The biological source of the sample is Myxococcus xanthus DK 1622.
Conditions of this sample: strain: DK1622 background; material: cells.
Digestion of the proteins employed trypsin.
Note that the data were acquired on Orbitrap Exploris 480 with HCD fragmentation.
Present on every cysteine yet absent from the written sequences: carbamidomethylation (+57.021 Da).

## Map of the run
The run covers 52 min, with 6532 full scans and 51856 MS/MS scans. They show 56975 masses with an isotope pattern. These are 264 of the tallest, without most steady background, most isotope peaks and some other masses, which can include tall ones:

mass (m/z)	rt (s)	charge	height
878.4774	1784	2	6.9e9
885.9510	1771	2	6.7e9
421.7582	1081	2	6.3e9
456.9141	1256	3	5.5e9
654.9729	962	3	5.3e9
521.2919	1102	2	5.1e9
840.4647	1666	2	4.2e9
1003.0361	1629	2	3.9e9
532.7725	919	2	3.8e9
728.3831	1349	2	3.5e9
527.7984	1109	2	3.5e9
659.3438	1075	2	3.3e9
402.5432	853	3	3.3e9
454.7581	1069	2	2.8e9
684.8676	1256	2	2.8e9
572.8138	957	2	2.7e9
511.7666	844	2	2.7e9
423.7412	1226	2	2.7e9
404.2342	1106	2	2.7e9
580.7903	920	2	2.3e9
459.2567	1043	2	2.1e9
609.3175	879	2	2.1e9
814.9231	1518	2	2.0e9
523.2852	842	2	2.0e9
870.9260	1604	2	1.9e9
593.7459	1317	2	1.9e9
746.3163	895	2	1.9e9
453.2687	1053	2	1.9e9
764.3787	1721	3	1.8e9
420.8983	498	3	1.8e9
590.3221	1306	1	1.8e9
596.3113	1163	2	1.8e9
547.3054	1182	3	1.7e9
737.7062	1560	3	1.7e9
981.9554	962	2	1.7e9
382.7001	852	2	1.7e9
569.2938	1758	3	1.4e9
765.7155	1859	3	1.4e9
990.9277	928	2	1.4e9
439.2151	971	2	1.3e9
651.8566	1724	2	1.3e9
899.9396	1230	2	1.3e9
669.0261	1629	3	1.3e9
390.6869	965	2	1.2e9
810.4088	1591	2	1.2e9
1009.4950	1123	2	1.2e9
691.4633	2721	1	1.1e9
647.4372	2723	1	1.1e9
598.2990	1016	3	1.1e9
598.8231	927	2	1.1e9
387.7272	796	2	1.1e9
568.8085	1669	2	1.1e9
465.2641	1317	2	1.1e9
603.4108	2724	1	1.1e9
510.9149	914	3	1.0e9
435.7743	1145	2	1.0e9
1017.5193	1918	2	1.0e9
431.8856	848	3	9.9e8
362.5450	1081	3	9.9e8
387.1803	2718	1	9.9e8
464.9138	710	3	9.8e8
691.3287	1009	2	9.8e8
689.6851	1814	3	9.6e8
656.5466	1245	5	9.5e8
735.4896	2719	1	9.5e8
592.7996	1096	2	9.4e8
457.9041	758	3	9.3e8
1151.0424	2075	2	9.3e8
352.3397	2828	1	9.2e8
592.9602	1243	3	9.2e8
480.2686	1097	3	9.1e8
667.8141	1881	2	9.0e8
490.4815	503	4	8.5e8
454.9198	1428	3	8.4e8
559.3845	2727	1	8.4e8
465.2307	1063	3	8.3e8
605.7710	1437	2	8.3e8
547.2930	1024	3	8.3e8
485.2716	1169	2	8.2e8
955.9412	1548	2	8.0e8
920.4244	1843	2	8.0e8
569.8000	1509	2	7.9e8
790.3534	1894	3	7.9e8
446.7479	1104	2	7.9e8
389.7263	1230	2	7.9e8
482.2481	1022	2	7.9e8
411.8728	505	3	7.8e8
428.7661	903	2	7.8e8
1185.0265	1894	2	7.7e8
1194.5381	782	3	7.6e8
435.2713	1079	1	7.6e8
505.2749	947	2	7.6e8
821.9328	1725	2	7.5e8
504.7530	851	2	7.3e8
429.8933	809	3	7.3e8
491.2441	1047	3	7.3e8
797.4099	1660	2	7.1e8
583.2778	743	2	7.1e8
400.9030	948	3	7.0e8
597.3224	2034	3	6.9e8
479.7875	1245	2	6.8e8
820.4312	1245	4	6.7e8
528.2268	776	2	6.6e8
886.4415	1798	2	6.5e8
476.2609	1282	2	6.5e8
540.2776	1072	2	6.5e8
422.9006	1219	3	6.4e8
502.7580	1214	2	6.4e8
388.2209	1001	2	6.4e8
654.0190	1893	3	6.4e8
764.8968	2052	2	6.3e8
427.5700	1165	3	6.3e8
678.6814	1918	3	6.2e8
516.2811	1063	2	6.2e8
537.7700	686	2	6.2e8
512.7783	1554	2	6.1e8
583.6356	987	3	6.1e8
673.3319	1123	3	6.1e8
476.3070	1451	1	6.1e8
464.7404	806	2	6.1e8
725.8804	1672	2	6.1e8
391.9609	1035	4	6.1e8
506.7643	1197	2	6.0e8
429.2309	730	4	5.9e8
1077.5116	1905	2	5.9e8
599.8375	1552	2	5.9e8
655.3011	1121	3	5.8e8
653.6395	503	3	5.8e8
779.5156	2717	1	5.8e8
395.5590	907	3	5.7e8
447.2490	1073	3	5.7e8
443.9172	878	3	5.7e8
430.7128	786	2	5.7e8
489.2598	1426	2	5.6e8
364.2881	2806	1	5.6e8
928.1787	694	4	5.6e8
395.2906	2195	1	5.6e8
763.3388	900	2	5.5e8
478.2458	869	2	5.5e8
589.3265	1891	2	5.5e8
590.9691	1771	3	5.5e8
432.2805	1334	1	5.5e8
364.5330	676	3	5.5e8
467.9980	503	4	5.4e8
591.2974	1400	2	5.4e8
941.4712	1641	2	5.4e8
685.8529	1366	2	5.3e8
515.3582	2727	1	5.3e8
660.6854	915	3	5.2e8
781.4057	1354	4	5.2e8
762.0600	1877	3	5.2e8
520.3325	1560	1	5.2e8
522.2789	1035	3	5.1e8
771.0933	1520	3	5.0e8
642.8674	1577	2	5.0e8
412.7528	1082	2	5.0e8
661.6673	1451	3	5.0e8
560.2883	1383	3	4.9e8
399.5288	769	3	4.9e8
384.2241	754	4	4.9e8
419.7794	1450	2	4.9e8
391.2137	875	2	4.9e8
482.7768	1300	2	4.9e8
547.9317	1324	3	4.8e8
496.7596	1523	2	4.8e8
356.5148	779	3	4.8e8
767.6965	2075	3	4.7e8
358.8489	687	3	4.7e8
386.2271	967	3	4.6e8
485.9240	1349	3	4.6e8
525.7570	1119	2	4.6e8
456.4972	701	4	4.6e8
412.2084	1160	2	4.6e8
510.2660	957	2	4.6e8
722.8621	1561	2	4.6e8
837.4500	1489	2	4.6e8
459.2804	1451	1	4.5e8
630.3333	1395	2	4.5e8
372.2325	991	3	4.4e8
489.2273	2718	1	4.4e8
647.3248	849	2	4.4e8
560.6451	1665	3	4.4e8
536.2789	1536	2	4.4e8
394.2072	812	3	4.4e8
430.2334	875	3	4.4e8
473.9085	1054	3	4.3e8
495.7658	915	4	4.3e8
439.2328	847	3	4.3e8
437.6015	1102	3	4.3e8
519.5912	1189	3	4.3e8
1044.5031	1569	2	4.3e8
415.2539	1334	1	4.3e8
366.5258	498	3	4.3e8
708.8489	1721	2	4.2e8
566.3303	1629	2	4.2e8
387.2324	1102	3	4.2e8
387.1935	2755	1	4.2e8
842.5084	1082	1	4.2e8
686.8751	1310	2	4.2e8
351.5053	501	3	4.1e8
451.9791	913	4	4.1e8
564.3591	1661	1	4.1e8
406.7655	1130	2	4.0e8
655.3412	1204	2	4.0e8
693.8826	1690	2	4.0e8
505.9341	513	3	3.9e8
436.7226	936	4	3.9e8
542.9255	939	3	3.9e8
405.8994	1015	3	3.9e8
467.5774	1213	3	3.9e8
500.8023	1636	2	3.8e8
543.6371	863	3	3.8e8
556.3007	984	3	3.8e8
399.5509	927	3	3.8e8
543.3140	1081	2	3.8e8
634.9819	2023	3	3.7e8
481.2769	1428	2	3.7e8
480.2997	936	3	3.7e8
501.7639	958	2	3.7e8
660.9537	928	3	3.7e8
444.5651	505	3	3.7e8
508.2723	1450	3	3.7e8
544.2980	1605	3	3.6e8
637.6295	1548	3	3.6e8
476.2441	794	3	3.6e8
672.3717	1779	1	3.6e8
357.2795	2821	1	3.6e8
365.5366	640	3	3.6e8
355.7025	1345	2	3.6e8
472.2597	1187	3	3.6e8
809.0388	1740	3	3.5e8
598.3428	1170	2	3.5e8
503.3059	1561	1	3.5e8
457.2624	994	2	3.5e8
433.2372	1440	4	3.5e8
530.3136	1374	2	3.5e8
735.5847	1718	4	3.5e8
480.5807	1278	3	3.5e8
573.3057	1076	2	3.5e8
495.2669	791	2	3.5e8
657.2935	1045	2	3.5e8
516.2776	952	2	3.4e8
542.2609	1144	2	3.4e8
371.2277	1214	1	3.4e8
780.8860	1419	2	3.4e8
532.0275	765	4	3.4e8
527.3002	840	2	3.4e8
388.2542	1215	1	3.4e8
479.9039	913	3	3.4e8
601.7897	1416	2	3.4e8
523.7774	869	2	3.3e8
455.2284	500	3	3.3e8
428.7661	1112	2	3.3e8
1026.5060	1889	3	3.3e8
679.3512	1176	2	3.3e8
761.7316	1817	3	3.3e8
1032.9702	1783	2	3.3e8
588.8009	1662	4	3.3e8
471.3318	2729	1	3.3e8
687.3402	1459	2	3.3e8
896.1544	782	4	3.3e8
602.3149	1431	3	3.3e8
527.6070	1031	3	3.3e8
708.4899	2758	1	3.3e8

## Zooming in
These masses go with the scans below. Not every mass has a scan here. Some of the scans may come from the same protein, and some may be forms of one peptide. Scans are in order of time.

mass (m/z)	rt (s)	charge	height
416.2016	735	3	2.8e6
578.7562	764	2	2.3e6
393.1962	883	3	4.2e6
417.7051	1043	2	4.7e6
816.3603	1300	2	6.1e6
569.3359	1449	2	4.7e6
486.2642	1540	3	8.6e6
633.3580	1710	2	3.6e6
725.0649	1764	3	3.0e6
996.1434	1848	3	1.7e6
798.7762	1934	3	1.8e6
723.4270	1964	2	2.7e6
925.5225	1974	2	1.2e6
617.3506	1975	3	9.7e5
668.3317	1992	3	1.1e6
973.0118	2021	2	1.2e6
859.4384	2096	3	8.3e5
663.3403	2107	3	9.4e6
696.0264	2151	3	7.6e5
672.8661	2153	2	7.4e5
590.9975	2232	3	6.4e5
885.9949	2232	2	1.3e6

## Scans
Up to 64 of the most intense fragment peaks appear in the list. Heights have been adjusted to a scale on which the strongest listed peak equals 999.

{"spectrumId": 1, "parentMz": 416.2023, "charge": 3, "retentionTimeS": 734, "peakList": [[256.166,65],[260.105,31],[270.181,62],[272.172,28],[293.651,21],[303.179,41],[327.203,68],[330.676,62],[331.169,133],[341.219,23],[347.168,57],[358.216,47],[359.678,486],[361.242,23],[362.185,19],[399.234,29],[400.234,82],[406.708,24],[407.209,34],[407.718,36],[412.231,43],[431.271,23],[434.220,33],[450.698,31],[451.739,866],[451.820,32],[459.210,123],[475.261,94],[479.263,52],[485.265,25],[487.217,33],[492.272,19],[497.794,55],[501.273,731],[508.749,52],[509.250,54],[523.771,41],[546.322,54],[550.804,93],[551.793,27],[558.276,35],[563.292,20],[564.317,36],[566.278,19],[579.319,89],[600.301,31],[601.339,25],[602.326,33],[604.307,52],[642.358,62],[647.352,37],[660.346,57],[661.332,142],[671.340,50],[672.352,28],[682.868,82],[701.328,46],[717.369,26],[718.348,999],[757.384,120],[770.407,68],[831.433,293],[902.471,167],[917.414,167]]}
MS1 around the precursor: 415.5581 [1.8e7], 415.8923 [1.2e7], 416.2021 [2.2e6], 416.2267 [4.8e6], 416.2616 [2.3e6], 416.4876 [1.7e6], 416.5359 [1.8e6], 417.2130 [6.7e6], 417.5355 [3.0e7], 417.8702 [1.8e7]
ID: MVVCDSGHTLK 90%
What each peak is: y3 = 361.24; y8-NH3++ = 450.70; y8++ = 459.21; y9++ = 508.75; y9++ 13C = 509.25; y10++ = 558.28; y6 = 642.36; y7 = 757.38; y8 = 917.41
Probable second peptide in the scan: SGVVAIGGEKDGR (3+, m/z 415.56): y3 = 347.17; y4 = 475.26; y5 = 604.31; y7 = 718.35; b9 = 770.41; y8 = 831.43; y9 = 902.47

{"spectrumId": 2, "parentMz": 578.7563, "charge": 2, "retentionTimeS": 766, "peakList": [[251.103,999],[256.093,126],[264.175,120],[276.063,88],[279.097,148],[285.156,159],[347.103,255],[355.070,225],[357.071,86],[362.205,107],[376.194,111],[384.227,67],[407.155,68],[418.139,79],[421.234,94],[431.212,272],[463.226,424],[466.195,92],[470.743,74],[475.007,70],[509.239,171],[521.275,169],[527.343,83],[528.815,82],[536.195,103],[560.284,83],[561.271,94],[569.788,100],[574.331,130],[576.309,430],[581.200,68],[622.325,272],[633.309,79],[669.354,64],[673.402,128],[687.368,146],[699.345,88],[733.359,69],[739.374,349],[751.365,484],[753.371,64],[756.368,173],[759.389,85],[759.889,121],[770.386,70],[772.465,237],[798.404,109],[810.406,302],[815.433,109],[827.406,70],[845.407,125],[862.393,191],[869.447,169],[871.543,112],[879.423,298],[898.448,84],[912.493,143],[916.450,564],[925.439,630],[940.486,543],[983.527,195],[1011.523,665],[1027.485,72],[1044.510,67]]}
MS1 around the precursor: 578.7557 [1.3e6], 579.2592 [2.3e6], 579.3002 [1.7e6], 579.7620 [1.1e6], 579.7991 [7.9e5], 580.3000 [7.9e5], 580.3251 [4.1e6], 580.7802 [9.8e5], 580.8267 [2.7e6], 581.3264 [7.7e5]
ID: ACDAYLSGGRS 99%
What each peak is: b3 = 347.10; y4 = 376.19; b4 = 418.14; y5 = 463.23; y6 = 576.31; b5 = 581.20; y7 = 739.37; y8 = 810.41; y9 = 925.44

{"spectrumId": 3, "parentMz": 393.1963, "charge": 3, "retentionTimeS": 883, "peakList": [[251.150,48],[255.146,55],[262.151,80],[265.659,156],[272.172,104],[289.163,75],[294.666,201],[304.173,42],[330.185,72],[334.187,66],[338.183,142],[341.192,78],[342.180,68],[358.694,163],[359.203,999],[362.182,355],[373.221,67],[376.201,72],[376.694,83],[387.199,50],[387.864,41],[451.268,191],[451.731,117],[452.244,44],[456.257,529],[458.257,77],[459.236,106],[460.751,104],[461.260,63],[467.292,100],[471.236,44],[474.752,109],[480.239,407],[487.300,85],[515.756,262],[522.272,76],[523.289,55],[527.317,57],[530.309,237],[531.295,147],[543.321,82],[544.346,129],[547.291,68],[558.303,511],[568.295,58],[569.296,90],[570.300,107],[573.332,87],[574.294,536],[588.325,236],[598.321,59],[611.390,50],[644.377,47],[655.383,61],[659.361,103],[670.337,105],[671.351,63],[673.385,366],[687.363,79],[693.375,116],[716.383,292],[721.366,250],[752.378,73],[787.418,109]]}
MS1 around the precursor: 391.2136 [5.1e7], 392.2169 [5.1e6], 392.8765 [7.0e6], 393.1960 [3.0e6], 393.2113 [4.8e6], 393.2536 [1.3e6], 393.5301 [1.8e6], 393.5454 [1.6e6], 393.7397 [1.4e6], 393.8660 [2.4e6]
ID: FAGDAGAHLYR 99%
What each peak is: y4++ = 294.67; y5++ = 330.19; y2 = 338.18; y6++ = 358.69; y3 = 451.27; y8++ = 451.73; y9-H2O++ = 471.24; y9++ = 480.24; y10++ = 515.76; y4 = 588.33; y5 = 659.36; y6 = 716.38; y7 = 787.42

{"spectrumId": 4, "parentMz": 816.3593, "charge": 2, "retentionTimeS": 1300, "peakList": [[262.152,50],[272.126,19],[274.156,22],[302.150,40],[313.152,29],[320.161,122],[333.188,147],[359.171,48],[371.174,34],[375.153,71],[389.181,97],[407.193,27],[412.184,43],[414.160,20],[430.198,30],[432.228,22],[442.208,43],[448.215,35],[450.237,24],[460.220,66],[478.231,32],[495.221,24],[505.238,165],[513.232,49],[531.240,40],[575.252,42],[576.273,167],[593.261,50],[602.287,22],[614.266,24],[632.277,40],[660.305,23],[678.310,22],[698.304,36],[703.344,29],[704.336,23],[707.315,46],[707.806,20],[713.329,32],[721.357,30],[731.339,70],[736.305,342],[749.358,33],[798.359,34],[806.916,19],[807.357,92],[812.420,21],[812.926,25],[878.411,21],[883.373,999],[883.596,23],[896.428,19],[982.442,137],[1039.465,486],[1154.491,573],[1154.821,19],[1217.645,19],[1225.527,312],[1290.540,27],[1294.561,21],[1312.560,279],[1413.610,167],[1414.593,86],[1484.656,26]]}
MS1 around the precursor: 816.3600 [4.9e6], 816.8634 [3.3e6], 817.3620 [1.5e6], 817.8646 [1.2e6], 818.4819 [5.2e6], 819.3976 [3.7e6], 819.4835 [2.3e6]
ID: FATSADGVFCAGDASR 99%
What each peak is: y2 = 262.15; int. DGV = 272.13; b3-H2O = 302.15; b3 = 320.16; y3 = 333.19; int. TSAD = 375.15; b4-H2O = 389.18; b4 = 407.19; y4 = 448.22; a5 = 450.24; b5-H2O = 460.22; b5 = 478.23; y5 = 505.24; b6-H2O = 575.25; y6 = 576.27; b6 = 593.26; y14-H2O++ = 698.30; y14++ = 707.32; b8-H2O = 731.34; y7 = 736.31; parent-H2O++ = 807.36; b9-H2O = 878.41; y8 = 883.37; y9 = 982.44; y10 = 1039.47; y11 = 1154.49; y12 = 1225.53; y13-H2O = 1294.56; y13 = 1312.56; y14 = 1413.61; y15 = 1484.66

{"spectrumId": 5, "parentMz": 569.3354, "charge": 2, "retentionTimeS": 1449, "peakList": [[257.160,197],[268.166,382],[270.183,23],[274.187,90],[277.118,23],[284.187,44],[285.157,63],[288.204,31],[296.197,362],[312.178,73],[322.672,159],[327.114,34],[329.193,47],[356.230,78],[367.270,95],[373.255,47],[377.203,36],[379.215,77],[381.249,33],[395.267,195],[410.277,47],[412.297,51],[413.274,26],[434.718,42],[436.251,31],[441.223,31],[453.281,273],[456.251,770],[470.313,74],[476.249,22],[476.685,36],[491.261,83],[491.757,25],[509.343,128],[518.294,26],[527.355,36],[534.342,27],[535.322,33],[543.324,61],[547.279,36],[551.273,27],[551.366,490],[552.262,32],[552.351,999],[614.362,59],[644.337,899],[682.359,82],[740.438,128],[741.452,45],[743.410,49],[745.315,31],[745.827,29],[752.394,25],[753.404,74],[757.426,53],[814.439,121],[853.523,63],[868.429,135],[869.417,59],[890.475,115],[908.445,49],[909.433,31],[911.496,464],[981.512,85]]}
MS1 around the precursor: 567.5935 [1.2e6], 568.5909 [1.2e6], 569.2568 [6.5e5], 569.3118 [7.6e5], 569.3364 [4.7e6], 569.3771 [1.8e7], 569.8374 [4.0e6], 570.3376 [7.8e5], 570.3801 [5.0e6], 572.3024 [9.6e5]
ID: LLPGLPATEAR 99%
What each peak is: int. LPG = 268.17; y6++ = 322.67; y7++ = 379.22; b4 = 381.25; y9++ = 456.25; y4 = 476.25; y5 = 547.28; y6 = 644.34; y7 = 757.43; y8 = 814.44; y9 = 911.50

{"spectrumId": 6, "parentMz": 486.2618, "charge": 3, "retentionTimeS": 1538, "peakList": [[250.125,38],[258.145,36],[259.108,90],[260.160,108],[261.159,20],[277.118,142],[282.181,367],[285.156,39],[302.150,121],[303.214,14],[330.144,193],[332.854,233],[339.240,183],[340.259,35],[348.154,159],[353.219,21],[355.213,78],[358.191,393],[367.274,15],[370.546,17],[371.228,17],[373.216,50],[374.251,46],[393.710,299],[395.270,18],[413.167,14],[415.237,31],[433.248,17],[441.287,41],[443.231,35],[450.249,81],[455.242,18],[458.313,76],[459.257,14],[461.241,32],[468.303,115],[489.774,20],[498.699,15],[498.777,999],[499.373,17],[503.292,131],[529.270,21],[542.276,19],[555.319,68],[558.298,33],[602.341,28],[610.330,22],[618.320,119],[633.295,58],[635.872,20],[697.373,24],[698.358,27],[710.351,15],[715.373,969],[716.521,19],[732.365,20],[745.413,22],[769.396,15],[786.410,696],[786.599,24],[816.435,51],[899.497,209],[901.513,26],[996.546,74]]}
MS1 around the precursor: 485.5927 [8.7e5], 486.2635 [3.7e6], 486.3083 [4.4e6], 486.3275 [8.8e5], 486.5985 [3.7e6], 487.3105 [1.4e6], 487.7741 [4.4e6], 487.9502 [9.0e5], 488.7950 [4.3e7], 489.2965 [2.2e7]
ID: EFALPLAPDEAKR 90%
What each peak is: b2-H2O = 259.11; b2 = 277.12; int. ALP = 282.18; y2 = 303.21; b3-H2O = 330.14; b3 = 348.15; y6++ = 358.19; y10+++ = 370.55; y3 = 374.25; y7++ = 393.71; int. APDE = 413.17; a4 = 433.25; b4-H2O = 443.23; y8++ = 450.25; b4 = 461.24; y9-H2O++ = 489.77; y9++ = 498.78; y4 = 503.29; y10++ = 555.32; b5 = 558.30; y5 = 618.32; y6 = 715.37; y7 = 786.41; y8 = 899.50; y9 = 996.55

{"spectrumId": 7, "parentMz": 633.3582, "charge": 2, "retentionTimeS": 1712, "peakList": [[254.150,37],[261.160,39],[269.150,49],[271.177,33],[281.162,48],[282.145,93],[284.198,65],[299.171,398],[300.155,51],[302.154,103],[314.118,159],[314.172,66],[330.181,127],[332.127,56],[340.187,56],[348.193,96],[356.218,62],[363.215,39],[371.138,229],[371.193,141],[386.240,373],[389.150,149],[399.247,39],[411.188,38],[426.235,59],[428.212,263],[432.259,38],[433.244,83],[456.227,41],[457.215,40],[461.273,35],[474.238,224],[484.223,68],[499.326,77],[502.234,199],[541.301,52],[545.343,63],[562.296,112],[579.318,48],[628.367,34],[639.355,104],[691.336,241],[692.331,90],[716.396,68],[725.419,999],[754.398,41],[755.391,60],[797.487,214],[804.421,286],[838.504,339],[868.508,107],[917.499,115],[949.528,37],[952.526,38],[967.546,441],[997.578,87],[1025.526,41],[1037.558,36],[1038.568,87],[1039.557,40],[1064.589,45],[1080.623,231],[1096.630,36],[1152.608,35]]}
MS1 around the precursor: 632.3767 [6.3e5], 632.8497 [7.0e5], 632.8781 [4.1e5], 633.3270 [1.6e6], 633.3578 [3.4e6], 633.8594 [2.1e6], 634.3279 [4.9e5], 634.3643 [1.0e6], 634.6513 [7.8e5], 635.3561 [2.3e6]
ID: NALELPELPAAK 99%
What each peak is: a3 = 271.18; b3-H2O = 281.16; b3-NH3 = 282.15; b3 = 299.17; int. ALE = 314.17; int. ELP = 340.19; int. LEL = 356.22; y7++ = 363.22; y4 = 386.24; b4-NH3 = 411.19; b4 = 428.21; y5 = 499.33; b5 = 541.30; int. PELPAA = 579.32; y6 = 628.37; y7 = 725.42; y8 = 838.50; y9-H2O = 949.53; y9 = 967.55; y10 = 1080.62

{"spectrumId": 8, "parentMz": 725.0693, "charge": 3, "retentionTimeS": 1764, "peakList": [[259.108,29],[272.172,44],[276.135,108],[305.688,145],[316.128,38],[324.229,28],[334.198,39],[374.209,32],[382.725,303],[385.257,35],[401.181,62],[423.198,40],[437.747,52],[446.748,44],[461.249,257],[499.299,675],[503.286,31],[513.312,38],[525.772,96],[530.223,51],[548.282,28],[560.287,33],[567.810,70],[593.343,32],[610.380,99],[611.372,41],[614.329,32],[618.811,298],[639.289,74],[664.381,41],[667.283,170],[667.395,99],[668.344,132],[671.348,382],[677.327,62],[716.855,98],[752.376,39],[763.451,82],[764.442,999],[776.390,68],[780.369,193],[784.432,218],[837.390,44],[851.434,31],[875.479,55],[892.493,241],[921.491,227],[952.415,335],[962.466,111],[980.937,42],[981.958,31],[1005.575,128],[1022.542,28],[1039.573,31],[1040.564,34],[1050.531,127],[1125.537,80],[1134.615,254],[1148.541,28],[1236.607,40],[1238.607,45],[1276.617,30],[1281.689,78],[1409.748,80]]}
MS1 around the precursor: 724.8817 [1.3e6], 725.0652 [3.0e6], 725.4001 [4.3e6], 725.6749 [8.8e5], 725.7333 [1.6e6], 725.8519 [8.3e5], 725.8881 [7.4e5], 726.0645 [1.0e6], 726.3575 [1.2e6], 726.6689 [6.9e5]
ID: LQTLHAVEIEFQPGPGALPR 90%
What each peak is: y2 = 272.17; y6++ = 305.69; y7++ = 334.20; y8-NH3++ = 374.21; y8++ = 382.73; y3 = 385.26; b8-H2O++ = 437.75; b8++ = 446.75; b9++ = 503.29; y5 = 513.31; b10++ = 567.81; b5 = 593.34; b6 = 664.38; y7 = 667.40; b7 = 763.45; y8 = 764.44; b8 = 892.49; b9 = 1005.58; y10-NH3 = 1022.54; y10 = 1039.57; b10 = 1134.62; b11 = 1281.69; b12 = 1409.75

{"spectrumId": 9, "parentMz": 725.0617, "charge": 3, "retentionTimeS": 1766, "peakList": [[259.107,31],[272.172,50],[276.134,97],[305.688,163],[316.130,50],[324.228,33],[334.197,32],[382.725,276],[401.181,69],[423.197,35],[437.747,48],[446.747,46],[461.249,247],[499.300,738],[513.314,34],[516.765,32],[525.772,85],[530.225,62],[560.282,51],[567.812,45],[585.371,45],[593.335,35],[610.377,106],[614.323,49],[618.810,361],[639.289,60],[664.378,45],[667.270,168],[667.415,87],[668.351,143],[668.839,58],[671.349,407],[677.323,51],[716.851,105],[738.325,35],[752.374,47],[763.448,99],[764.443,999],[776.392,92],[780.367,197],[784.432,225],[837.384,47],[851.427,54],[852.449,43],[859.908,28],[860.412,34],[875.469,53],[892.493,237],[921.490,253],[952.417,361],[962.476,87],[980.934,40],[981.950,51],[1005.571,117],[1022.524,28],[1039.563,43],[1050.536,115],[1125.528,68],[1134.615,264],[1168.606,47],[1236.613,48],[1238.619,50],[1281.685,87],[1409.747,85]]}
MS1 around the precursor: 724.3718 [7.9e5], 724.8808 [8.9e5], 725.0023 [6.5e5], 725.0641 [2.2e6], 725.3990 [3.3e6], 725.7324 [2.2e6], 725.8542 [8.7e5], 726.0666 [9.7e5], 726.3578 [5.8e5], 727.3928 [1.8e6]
Same precursor as scan 8 and at about the same time. Shared peaks include that scan's b12, y2, y5, y6++, y7++, y8, y8++ and y10.
ID: LQTLHAVEIEFQPGPGALPR 99%
What each peak is: y2 = 272.17; y6++ = 305.69; y7++ = 334.20; y8++ = 382.73; b8-H2O++ = 437.75; b8++ = 446.75; y5 = 513.31; b10++ = 567.81; b5 = 593.34; b6 = 664.38; b7 = 763.45; y8 = 764.44; b8-NH3 = 875.47; b8 = 892.49; b9 = 1005.57; y10 = 1039.56; b10 = 1134.62; y11 = 1168.61; b11 = 1281.69; b12 = 1409.75

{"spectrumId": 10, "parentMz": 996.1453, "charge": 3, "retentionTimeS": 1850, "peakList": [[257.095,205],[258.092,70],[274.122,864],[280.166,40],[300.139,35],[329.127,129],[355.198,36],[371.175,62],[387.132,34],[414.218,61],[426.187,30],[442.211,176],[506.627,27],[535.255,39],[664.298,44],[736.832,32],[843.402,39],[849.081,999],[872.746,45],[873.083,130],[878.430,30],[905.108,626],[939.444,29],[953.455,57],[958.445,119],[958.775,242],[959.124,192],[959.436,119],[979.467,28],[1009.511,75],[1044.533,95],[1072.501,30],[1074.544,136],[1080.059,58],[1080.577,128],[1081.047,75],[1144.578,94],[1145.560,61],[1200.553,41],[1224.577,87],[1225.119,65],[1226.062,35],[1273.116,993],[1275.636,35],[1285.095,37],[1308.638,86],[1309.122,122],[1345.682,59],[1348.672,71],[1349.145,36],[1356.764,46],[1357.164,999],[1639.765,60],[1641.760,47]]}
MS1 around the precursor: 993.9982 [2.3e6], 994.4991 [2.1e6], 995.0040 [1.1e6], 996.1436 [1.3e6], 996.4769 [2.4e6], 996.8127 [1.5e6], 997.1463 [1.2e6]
ID: LCPAPCEAACVLAIDRDPVTIEQMEK 90%
What each peak is: int. CP = 258.09; b2 = 274.12; int. CPA = 329.13; b3 = 371.18; int. PCE = 387.13; a4 = 414.22; b4 = 442.21; y4 = 535.26; y5 = 664.30; y7 = 878.43; y24+++ = 905.11; y25+++ = 958.45; y25+++ 13C = 958.78; y18++ = 1044.53; y9 = 1074.54; y19++ = 1080.06; y20++ = 1144.58; y21++ = 1224.58; y22++ = 1273.12; y23++ = 1308.64; y11 = 1345.68; y24++ = 1357.16; b15 = 1641.76

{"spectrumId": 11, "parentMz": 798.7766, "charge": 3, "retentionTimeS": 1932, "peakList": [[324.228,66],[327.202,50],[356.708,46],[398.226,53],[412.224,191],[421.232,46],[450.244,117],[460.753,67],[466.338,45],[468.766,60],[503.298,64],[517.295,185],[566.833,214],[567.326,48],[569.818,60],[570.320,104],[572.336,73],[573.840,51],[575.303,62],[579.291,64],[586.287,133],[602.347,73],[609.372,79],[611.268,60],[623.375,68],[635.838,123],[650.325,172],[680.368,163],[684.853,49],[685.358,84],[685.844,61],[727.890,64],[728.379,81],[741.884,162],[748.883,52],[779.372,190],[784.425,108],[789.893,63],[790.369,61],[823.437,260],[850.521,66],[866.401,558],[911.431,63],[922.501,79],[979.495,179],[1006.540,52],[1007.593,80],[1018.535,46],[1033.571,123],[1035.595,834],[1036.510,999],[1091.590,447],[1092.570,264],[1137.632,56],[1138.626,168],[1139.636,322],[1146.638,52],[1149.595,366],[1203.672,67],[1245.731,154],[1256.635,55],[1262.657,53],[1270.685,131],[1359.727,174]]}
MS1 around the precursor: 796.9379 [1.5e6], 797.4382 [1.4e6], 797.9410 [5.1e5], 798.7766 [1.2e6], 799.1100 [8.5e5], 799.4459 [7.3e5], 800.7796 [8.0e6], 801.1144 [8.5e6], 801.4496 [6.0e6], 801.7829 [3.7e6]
ID: IVPVRGDIGQPLLGLSEAEFQR 99%
What each peak is: int. PLL = 324.23; y3 = 450.24; b11++ = 566.83; y10++ = 575.30; y4 = 579.29; b12++ = 623.38; y5 = 650.33; y12++ = 680.37; y6 = 779.37; b8 = 850.52; y7 = 866.40; y8 = 979.50; b10 = 1035.60; y9 = 1036.51; y20++ = 1091.59; y10 = 1149.60; b12 = 1245.73; y11 = 1262.66; y12 = 1359.73

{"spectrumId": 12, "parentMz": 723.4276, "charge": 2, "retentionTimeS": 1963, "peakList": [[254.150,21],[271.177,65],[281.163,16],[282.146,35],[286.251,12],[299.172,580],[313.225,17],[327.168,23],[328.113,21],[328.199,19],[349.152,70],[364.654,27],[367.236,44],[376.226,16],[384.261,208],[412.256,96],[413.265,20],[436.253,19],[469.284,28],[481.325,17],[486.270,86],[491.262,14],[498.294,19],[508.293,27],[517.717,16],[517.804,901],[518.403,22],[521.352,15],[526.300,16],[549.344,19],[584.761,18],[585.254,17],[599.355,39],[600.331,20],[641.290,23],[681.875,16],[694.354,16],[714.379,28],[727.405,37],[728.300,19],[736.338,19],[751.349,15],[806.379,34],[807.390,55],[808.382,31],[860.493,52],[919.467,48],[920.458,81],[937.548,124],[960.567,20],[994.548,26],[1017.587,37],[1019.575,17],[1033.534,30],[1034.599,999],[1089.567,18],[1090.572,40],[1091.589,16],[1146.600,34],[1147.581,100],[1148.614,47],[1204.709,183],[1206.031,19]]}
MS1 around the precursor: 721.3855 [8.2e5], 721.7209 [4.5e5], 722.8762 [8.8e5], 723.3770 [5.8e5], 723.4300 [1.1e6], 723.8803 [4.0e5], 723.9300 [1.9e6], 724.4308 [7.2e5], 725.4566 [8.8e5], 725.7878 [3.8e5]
ID: LQGLPPLQLPVDR 99%
What each peak is: a3 = 271.18; b3-H2O = 281.16; b3-NH3 = 282.15; b3 = 299.17; a4 = 384.26; b4 = 412.26; int. PPLQ = 436.25; y8++ = 469.28; y4 = 486.27; y9++ = 517.80; int. PPLQL = 549.34; y5 = 599.36; y6 = 727.41; y8 = 937.55; y9 = 1034.60; y11 = 1204.71

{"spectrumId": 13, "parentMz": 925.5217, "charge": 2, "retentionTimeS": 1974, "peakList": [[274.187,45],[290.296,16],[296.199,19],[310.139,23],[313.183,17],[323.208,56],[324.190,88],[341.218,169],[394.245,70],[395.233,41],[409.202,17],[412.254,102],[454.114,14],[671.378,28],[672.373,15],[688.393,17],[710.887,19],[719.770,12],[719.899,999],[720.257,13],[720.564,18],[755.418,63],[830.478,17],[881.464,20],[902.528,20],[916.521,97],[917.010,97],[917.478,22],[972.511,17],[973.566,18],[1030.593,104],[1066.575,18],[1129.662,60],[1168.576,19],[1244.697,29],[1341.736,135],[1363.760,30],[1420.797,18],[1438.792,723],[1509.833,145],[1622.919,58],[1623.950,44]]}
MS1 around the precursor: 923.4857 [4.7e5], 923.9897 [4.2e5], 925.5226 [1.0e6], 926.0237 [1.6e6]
ID: QVIAPPDVGATLSVVEVR 99%
What each peak is: y2 = 274.19; int. PPD = 310.14; b3-H2O = 323.21; b3-NH3 = 324.19; b3 = 341.22; b4-H2O = 394.25; b4-NH3 = 395.23; b4 = 412.25; y13++ = 671.38; y6 = 688.39; y14-H2O++ = 710.89; y14++ = 719.90; y15++ = 755.42; y8 = 902.53; parent-H2O++ = 916.52; parent-NH3++ = 917.01; y9 = 973.57; y10 = 1030.59; y11 = 1129.66; y12 = 1244.70; y13 = 1341.74; y14-H2O = 1420.80; y14 = 1438.79; y15 = 1509.83; y16 = 1622.92

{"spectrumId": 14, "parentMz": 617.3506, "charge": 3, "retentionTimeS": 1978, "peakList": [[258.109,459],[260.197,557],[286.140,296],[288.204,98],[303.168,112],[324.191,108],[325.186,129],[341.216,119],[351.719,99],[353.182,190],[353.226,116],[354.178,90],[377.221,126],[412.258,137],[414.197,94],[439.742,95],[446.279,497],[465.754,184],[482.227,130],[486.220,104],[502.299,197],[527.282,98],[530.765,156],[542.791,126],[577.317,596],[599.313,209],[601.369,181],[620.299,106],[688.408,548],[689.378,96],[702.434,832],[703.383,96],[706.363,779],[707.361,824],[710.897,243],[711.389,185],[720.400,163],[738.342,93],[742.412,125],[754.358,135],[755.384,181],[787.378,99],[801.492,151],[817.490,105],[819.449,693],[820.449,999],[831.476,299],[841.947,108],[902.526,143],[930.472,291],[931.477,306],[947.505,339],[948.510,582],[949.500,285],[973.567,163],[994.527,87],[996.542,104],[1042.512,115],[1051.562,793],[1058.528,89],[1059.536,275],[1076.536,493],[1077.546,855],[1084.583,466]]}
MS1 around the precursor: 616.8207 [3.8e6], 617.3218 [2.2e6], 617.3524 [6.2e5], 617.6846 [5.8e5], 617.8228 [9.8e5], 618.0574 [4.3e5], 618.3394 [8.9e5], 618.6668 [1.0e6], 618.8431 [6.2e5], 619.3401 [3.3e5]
Same neutral mass as scan 13, in a different charge state and at about the same time. Recurring here: that scan's b3, b4, y6, y8 and y9.
ID: QVIAPPDVGATLSVVEVR 99%
What each peak is: b3-NH3 = 324.19; b3 = 341.22; b4 = 412.26; y4 = 502.30; y5 = 601.37; y6 = 688.41; b7-H2O = 703.38; y14-H2O++ = 710.90; y14-NH3++ = 711.39; y7 = 801.49; b8 = 820.45; y8 = 902.53; b10-NH3 = 931.48; b10 = 948.51; y9 = 973.57

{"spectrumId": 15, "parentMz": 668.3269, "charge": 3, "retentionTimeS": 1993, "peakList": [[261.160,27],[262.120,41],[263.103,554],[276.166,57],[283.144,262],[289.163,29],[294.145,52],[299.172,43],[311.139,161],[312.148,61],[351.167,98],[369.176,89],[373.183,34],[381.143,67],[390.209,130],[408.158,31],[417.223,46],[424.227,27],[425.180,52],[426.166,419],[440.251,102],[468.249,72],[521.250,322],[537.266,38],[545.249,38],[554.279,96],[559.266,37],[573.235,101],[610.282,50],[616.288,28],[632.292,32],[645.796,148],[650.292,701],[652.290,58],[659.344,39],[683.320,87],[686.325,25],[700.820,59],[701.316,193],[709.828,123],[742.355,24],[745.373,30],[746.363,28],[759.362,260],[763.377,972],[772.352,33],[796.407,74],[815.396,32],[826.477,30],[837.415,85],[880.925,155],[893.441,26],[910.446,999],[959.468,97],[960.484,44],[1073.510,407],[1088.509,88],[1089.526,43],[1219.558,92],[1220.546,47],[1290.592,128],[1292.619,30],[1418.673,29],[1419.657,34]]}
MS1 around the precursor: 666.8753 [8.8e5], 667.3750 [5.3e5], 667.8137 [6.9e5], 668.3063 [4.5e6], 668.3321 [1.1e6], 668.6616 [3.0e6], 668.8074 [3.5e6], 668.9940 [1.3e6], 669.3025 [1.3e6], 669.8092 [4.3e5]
ID: ELSGVVQAMEYLEHQNR 99%
What each peak is: y2 = 289.16; int. VQA = 299.17; b4-H2O = 369.18; y3 = 417.22; b5-H2O = 468.25; y4 = 554.28; y9++ = 610.28; y10++ = 645.80; y5 = 683.32; y11-H2O++ = 700.82; y11-NH3++ = 701.32; y11++ = 709.83; y12++ = 759.36; y6 = 796.41; y14++ = 837.42; y15++ = 880.93; y7 = 959.47; y8 = 1088.51; y9 = 1219.56; y10 = 1290.59; y11 = 1418.67
Probable second peptide in the scan: NFYFLEMNTR (2+, m/z 667.81): b2 = 262.12; y2 = 276.17; y3 = 390.21; b3 = 425.18; y4 = 521.25; y5 = 650.29; y6 = 763.38; y7 = 910.45; y8 = 1073.51

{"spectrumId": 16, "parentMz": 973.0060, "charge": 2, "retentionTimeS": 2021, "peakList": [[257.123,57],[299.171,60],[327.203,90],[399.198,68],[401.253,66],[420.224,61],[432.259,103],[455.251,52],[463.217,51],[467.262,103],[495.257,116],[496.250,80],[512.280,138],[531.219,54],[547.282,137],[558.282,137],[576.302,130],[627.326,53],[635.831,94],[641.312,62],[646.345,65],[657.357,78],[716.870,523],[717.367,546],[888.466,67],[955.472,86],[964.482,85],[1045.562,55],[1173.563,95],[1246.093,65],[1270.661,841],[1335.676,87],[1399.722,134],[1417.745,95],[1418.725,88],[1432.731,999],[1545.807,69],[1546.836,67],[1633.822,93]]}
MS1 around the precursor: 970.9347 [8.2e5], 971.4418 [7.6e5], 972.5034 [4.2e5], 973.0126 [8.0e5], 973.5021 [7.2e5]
ID: GQAAALPPVSMQFAESALR selected as M+1 90%
What each peak is: b3 = 257.12; int. AAAL = 327.20; b5 = 399.20; b6-NH3 = 495.26; b6 = 512.28; y5-NH3 = 558.28; y6 = 646.35; y13++ = 716.87; y13++ 13C = 717.37; y12 = 1335.68; y13 = 1432.73; y14 = 1545.81

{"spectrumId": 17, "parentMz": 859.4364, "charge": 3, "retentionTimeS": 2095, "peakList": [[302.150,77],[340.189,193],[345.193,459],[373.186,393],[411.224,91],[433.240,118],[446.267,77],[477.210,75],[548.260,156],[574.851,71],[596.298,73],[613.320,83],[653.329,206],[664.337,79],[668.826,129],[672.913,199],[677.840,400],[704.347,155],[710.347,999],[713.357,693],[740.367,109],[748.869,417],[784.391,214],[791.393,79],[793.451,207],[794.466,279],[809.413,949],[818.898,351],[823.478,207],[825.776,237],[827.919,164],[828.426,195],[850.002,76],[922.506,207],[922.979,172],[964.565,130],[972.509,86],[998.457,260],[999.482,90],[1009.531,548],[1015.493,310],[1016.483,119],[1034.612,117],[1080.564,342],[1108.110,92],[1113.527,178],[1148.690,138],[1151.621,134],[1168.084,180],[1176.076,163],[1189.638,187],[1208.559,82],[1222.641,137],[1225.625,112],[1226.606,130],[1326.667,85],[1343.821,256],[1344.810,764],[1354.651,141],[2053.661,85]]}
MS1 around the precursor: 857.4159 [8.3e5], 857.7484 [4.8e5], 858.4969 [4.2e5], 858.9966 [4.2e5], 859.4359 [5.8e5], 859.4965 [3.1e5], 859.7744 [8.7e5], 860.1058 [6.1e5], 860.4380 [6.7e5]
ID: QLPFREDEPLEAAASLVGGYAQSK 99%
What each peak is: int. EPL = 340.19; int. PLEA = 411.22; y4 = 433.24; b9-NH3++ = 548.26; y5 = 596.30; b10++ = 613.32; y6 = 653.33; b11-H2O++ = 668.83; b11++ = 677.84; b12-H2O++ = 704.35; y7 = 710.35; b12++ = 713.36; b13-NH3++ = 740.37; b13++ = 748.87; b14++ = 784.39; y8-H2O = 791.39; y8 = 809.41; b15-H2O++ = 818.90; b15++ = 827.92; b15++ 13C = 828.43; y9 = 922.51; b8-NH3 = 998.46; y10 = 1009.53; b8 = 1015.49; y11 = 1080.56; y12 = 1151.62; y22++ = 1168.08; y13 = 1222.64; b10 = 1225.63; a11 = 1326.67; b11 = 1354.65

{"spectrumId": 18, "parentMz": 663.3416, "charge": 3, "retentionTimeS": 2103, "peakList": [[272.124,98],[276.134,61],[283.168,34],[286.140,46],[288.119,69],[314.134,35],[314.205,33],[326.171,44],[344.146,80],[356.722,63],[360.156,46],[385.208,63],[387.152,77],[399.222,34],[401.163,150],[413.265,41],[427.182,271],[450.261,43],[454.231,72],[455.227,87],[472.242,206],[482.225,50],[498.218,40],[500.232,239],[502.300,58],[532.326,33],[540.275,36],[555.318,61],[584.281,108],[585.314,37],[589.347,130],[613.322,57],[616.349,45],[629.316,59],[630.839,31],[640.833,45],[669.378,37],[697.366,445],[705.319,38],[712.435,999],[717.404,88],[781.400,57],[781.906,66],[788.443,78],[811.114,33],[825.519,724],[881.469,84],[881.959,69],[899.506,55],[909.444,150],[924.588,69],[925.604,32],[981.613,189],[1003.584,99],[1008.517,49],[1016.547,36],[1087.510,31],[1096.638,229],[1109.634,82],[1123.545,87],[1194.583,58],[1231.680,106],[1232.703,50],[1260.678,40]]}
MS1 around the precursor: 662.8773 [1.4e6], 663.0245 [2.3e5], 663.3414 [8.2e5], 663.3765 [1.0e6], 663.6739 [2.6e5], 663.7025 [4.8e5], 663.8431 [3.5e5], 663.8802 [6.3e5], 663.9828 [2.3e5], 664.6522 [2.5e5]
ID: SEALAQQPFDLAQGPLFR 90%
What each peak is: b3 = 288.12; b5-H2O = 454.23; b5 = 472.24; y4 = 532.33; y5 = 589.35; y11++ = 630.84; y6 = 717.40; y7 = 788.44; y9 = 1016.55; b10 = 1087.51; y11 = 1260.68
Probable second peptide in the scan: DLDGVLPVEVLR (2+, m/z 662.88): b3 = 344.15; b5 = 500.23; b6 = 613.32; y6 = 712.44; y7 = 825.52; y8 = 924.59; y9 = 981.61; y10 = 1096.64

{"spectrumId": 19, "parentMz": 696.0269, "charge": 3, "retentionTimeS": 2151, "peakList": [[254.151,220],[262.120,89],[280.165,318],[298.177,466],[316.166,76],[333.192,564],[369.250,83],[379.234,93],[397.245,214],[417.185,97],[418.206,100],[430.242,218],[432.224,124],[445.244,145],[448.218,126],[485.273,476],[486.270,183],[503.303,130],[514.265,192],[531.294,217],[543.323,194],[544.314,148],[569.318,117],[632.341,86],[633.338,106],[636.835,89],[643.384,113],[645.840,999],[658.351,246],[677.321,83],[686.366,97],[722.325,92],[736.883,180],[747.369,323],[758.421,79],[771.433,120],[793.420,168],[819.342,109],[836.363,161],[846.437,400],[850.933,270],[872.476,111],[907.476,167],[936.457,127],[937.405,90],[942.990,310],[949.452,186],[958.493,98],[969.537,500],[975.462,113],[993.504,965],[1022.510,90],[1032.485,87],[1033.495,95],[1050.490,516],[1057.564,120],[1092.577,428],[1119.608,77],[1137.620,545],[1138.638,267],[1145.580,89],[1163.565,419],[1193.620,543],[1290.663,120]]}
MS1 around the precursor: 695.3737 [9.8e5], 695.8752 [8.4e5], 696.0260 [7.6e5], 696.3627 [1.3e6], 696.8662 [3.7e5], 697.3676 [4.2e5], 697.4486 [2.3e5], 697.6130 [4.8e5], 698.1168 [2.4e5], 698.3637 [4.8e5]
ID: ACFTLENIPAPTLDLPGTR 99%
What each peak is: y3-NH3 = 316.17; y3 = 333.19; int. IPAP = 379.23; y4 = 430.24; y9++ = 485.27; y5 = 543.32; y11++ = 569.32; y6 = 658.35; b6 = 722.33; y7 = 771.43; b7-NH3 = 819.34; b7 = 836.36; y8 = 872.48; b8 = 949.45; y9 = 969.54; y11-H2O = 1119.61; y11 = 1137.62
Probable second peptide in the scan: VPTVFVDALDWK (2+, m/z 695.37): b3 = 298.18; b4 = 397.25; y3 = 448.22; b5 = 544.31; y5 = 632.34; b6 = 643.38; y6 = 747.37; y7 = 846.44; y8 = 993.50; b10 = 1057.56; y9 = 1092.58; y10 = 1193.62

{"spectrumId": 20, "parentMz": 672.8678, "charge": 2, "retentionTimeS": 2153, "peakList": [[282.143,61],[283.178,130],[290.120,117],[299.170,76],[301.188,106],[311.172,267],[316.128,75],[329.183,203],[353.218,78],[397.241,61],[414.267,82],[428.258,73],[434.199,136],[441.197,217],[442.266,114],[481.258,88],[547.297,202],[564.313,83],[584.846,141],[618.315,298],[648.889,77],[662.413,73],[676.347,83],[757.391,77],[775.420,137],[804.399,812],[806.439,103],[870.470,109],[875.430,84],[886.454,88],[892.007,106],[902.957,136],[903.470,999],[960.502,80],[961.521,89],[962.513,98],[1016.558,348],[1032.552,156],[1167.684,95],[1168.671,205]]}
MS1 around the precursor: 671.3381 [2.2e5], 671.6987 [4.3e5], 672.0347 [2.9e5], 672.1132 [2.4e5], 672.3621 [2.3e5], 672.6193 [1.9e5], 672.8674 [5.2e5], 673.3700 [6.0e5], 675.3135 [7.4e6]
ID: GASLIVWALSDGR 90%
What each peak is: a4 = 301.19; b4-H2O = 311.17; b4 = 329.18; y4 = 434.20; b5 = 442.27; y6 = 618.32; y7 = 804.40; y8 = 903.47; y9 = 1016.56

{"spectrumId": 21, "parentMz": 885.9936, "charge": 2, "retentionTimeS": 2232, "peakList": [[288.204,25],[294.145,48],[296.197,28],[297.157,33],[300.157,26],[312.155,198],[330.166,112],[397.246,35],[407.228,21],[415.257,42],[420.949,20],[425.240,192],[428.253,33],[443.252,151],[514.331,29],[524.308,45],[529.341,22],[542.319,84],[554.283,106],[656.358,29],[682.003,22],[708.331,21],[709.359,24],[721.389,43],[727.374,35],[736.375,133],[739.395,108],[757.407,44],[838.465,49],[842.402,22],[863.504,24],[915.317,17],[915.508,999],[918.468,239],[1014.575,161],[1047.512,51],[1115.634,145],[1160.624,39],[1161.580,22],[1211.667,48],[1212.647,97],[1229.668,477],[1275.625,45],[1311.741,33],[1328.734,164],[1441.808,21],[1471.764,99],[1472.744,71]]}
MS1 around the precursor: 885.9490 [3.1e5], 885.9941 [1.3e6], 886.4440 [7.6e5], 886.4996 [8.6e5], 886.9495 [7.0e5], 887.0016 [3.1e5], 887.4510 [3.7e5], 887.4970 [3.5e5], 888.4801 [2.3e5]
ID: EVTLVNTVPSAMGALLR 99%
What each peak is: y2 = 288.20; b3-H2O = 312.16; b3 = 330.17; a4 = 415.26; b4-H2O = 425.24; int. TLVN = 428.25; b4 = 443.25; b5-H2O = 524.31; y5 = 529.34; b5 = 542.32; b6 = 656.36; b7-H2O = 739.40; b7 = 757.41; b8-H2O = 838.47; y9 = 915.51; y10 = 1014.58; y11 = 1115.63; y12-H2O = 1211.67; y12-NH3 = 1212.65; y12 = 1229.67; y13 = 1328.73; y14 = 1441.81

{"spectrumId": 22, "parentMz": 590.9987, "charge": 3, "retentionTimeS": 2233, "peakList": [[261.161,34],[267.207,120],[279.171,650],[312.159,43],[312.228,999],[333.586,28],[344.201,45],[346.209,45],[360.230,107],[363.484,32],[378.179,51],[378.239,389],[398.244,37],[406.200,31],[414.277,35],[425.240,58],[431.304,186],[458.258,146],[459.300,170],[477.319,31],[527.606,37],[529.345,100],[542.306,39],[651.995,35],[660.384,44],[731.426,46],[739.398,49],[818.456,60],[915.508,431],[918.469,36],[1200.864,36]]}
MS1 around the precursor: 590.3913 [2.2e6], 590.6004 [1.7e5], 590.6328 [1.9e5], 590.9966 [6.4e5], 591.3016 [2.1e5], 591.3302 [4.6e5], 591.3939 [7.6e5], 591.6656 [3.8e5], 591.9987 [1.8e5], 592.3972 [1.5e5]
ID: EVTLVNTVPSAMGALLR 90%
What each peak is: b3-H2O = 312.16; b4-H2O = 425.24; y9++ = 458.26; y5 = 529.35; y6 = 660.38; y7 = 731.43; b7-H2O = 739.40; y8 = 818.46; y9 = 915.51

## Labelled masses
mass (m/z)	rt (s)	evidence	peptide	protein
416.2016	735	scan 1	MVVCDSGHTLK	Non-ribosomal peptide synthase MxaA (Q1D3T0)
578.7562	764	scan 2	ACDAYLSGGRS	Glutamate synthase, small subunit (Q1D5H5)
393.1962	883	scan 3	FAGDAGAHLYR	Non-ribosomal peptide synthase MxaA (Q1D3T0)
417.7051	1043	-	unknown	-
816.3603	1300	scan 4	FATSADGVFCAGDASR	Glutamate synthase, small subunit (Q1D5H5)
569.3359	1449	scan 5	LLPGLPATEAR	Non-ribosomal peptide synthase MxaA (Q1D3T0)
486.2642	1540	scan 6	EFALPLAPDEAKR	Glutamate synthase, small subunit (Q1D5H5)
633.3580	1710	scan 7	NALELPELPAAK	Non-ribosomal peptide synthase MxaA (Q1D3T0)
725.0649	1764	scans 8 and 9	LQTLHAVEIEFQPGPGALPR	Glutamate synthase, small subunit (Q1D5H5)
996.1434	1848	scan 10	LCPAPCEAACVLAIDRDPVTIEQMEK	Glutamate synthase, small subunit (Q1D5H5)
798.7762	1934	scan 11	IVPVRGDIGQPLLGLSEAEFQR	Non-ribosomal peptide synthase MxaA (Q1D3T0)
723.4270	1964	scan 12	LQGLPPLQLPVDR	Non-ribosomal peptide synthase MxaA (Q1D3T0)
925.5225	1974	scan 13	QVIAPPDVGATLSVVEVR	Non-ribosomal peptide synthase MxaA (Q1D3T0)
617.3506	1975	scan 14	QVIAPPDVGATLSVVEVR	Non-ribosomal peptide synthase MxaA (Q1D3T0)
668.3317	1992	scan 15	ELSGVVQAMEYLEHQNR	Glutamate synthase, small subunit (Q1D5H5)
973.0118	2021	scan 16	GQAAALPPVSMQFAESALR selected as M+1	Non-ribosomal peptide synthase MxaA (Q1D3T0)
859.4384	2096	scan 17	QLPFREDEPLEAAASLVGGYAQSK	Non-ribosomal peptide synthase MxaA (Q1D3T0)
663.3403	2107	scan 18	SEALAQQPFDLAQGPLFR	Non-ribosomal peptide synthase MxaA (Q1D3T0)
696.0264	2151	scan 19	ACFTLENIPAPTLDLPGTR	Non-ribosomal peptide synthase MxaA (Q1D3T0)
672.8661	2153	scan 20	GASLIVWALSDGR	Glutamate synthase, small subunit (Q1D5H5)
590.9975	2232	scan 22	EVTLVNTVPSAMGALLR	Non-ribosomal peptide synthase MxaA (Q1D3T0)
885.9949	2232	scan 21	EVTLVNTVPSAMGALLR	Non-ribosomal peptide synthase MxaA (Q1D3T0)

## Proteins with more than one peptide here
- Scans 1, 3, 5, 7, 11, 12, 13, 14, 16, 17, 18, 19, 21 and 22: 12 peptides of Non-ribosomal peptide synthase MxaA (MXAN_4525, Q1D3T0). These scans cover residues 141-158, 173-190, 234-252, 273-285, 421-439, 643-653, 753-781, 896-906, 1210-1231, 1292-1315 and 1469-1479 of its 1515 residues.
- Scans 2, 4, 6, 8, 9, 10, 15 and 20: 7 peptides of Glutamate synthase, small subunit (MXAN_3918, Q1D5H5). These scans cover residues 29-41, 96-121, 250-266, 363-382, 432-460 and 465-475 of its 486 residues.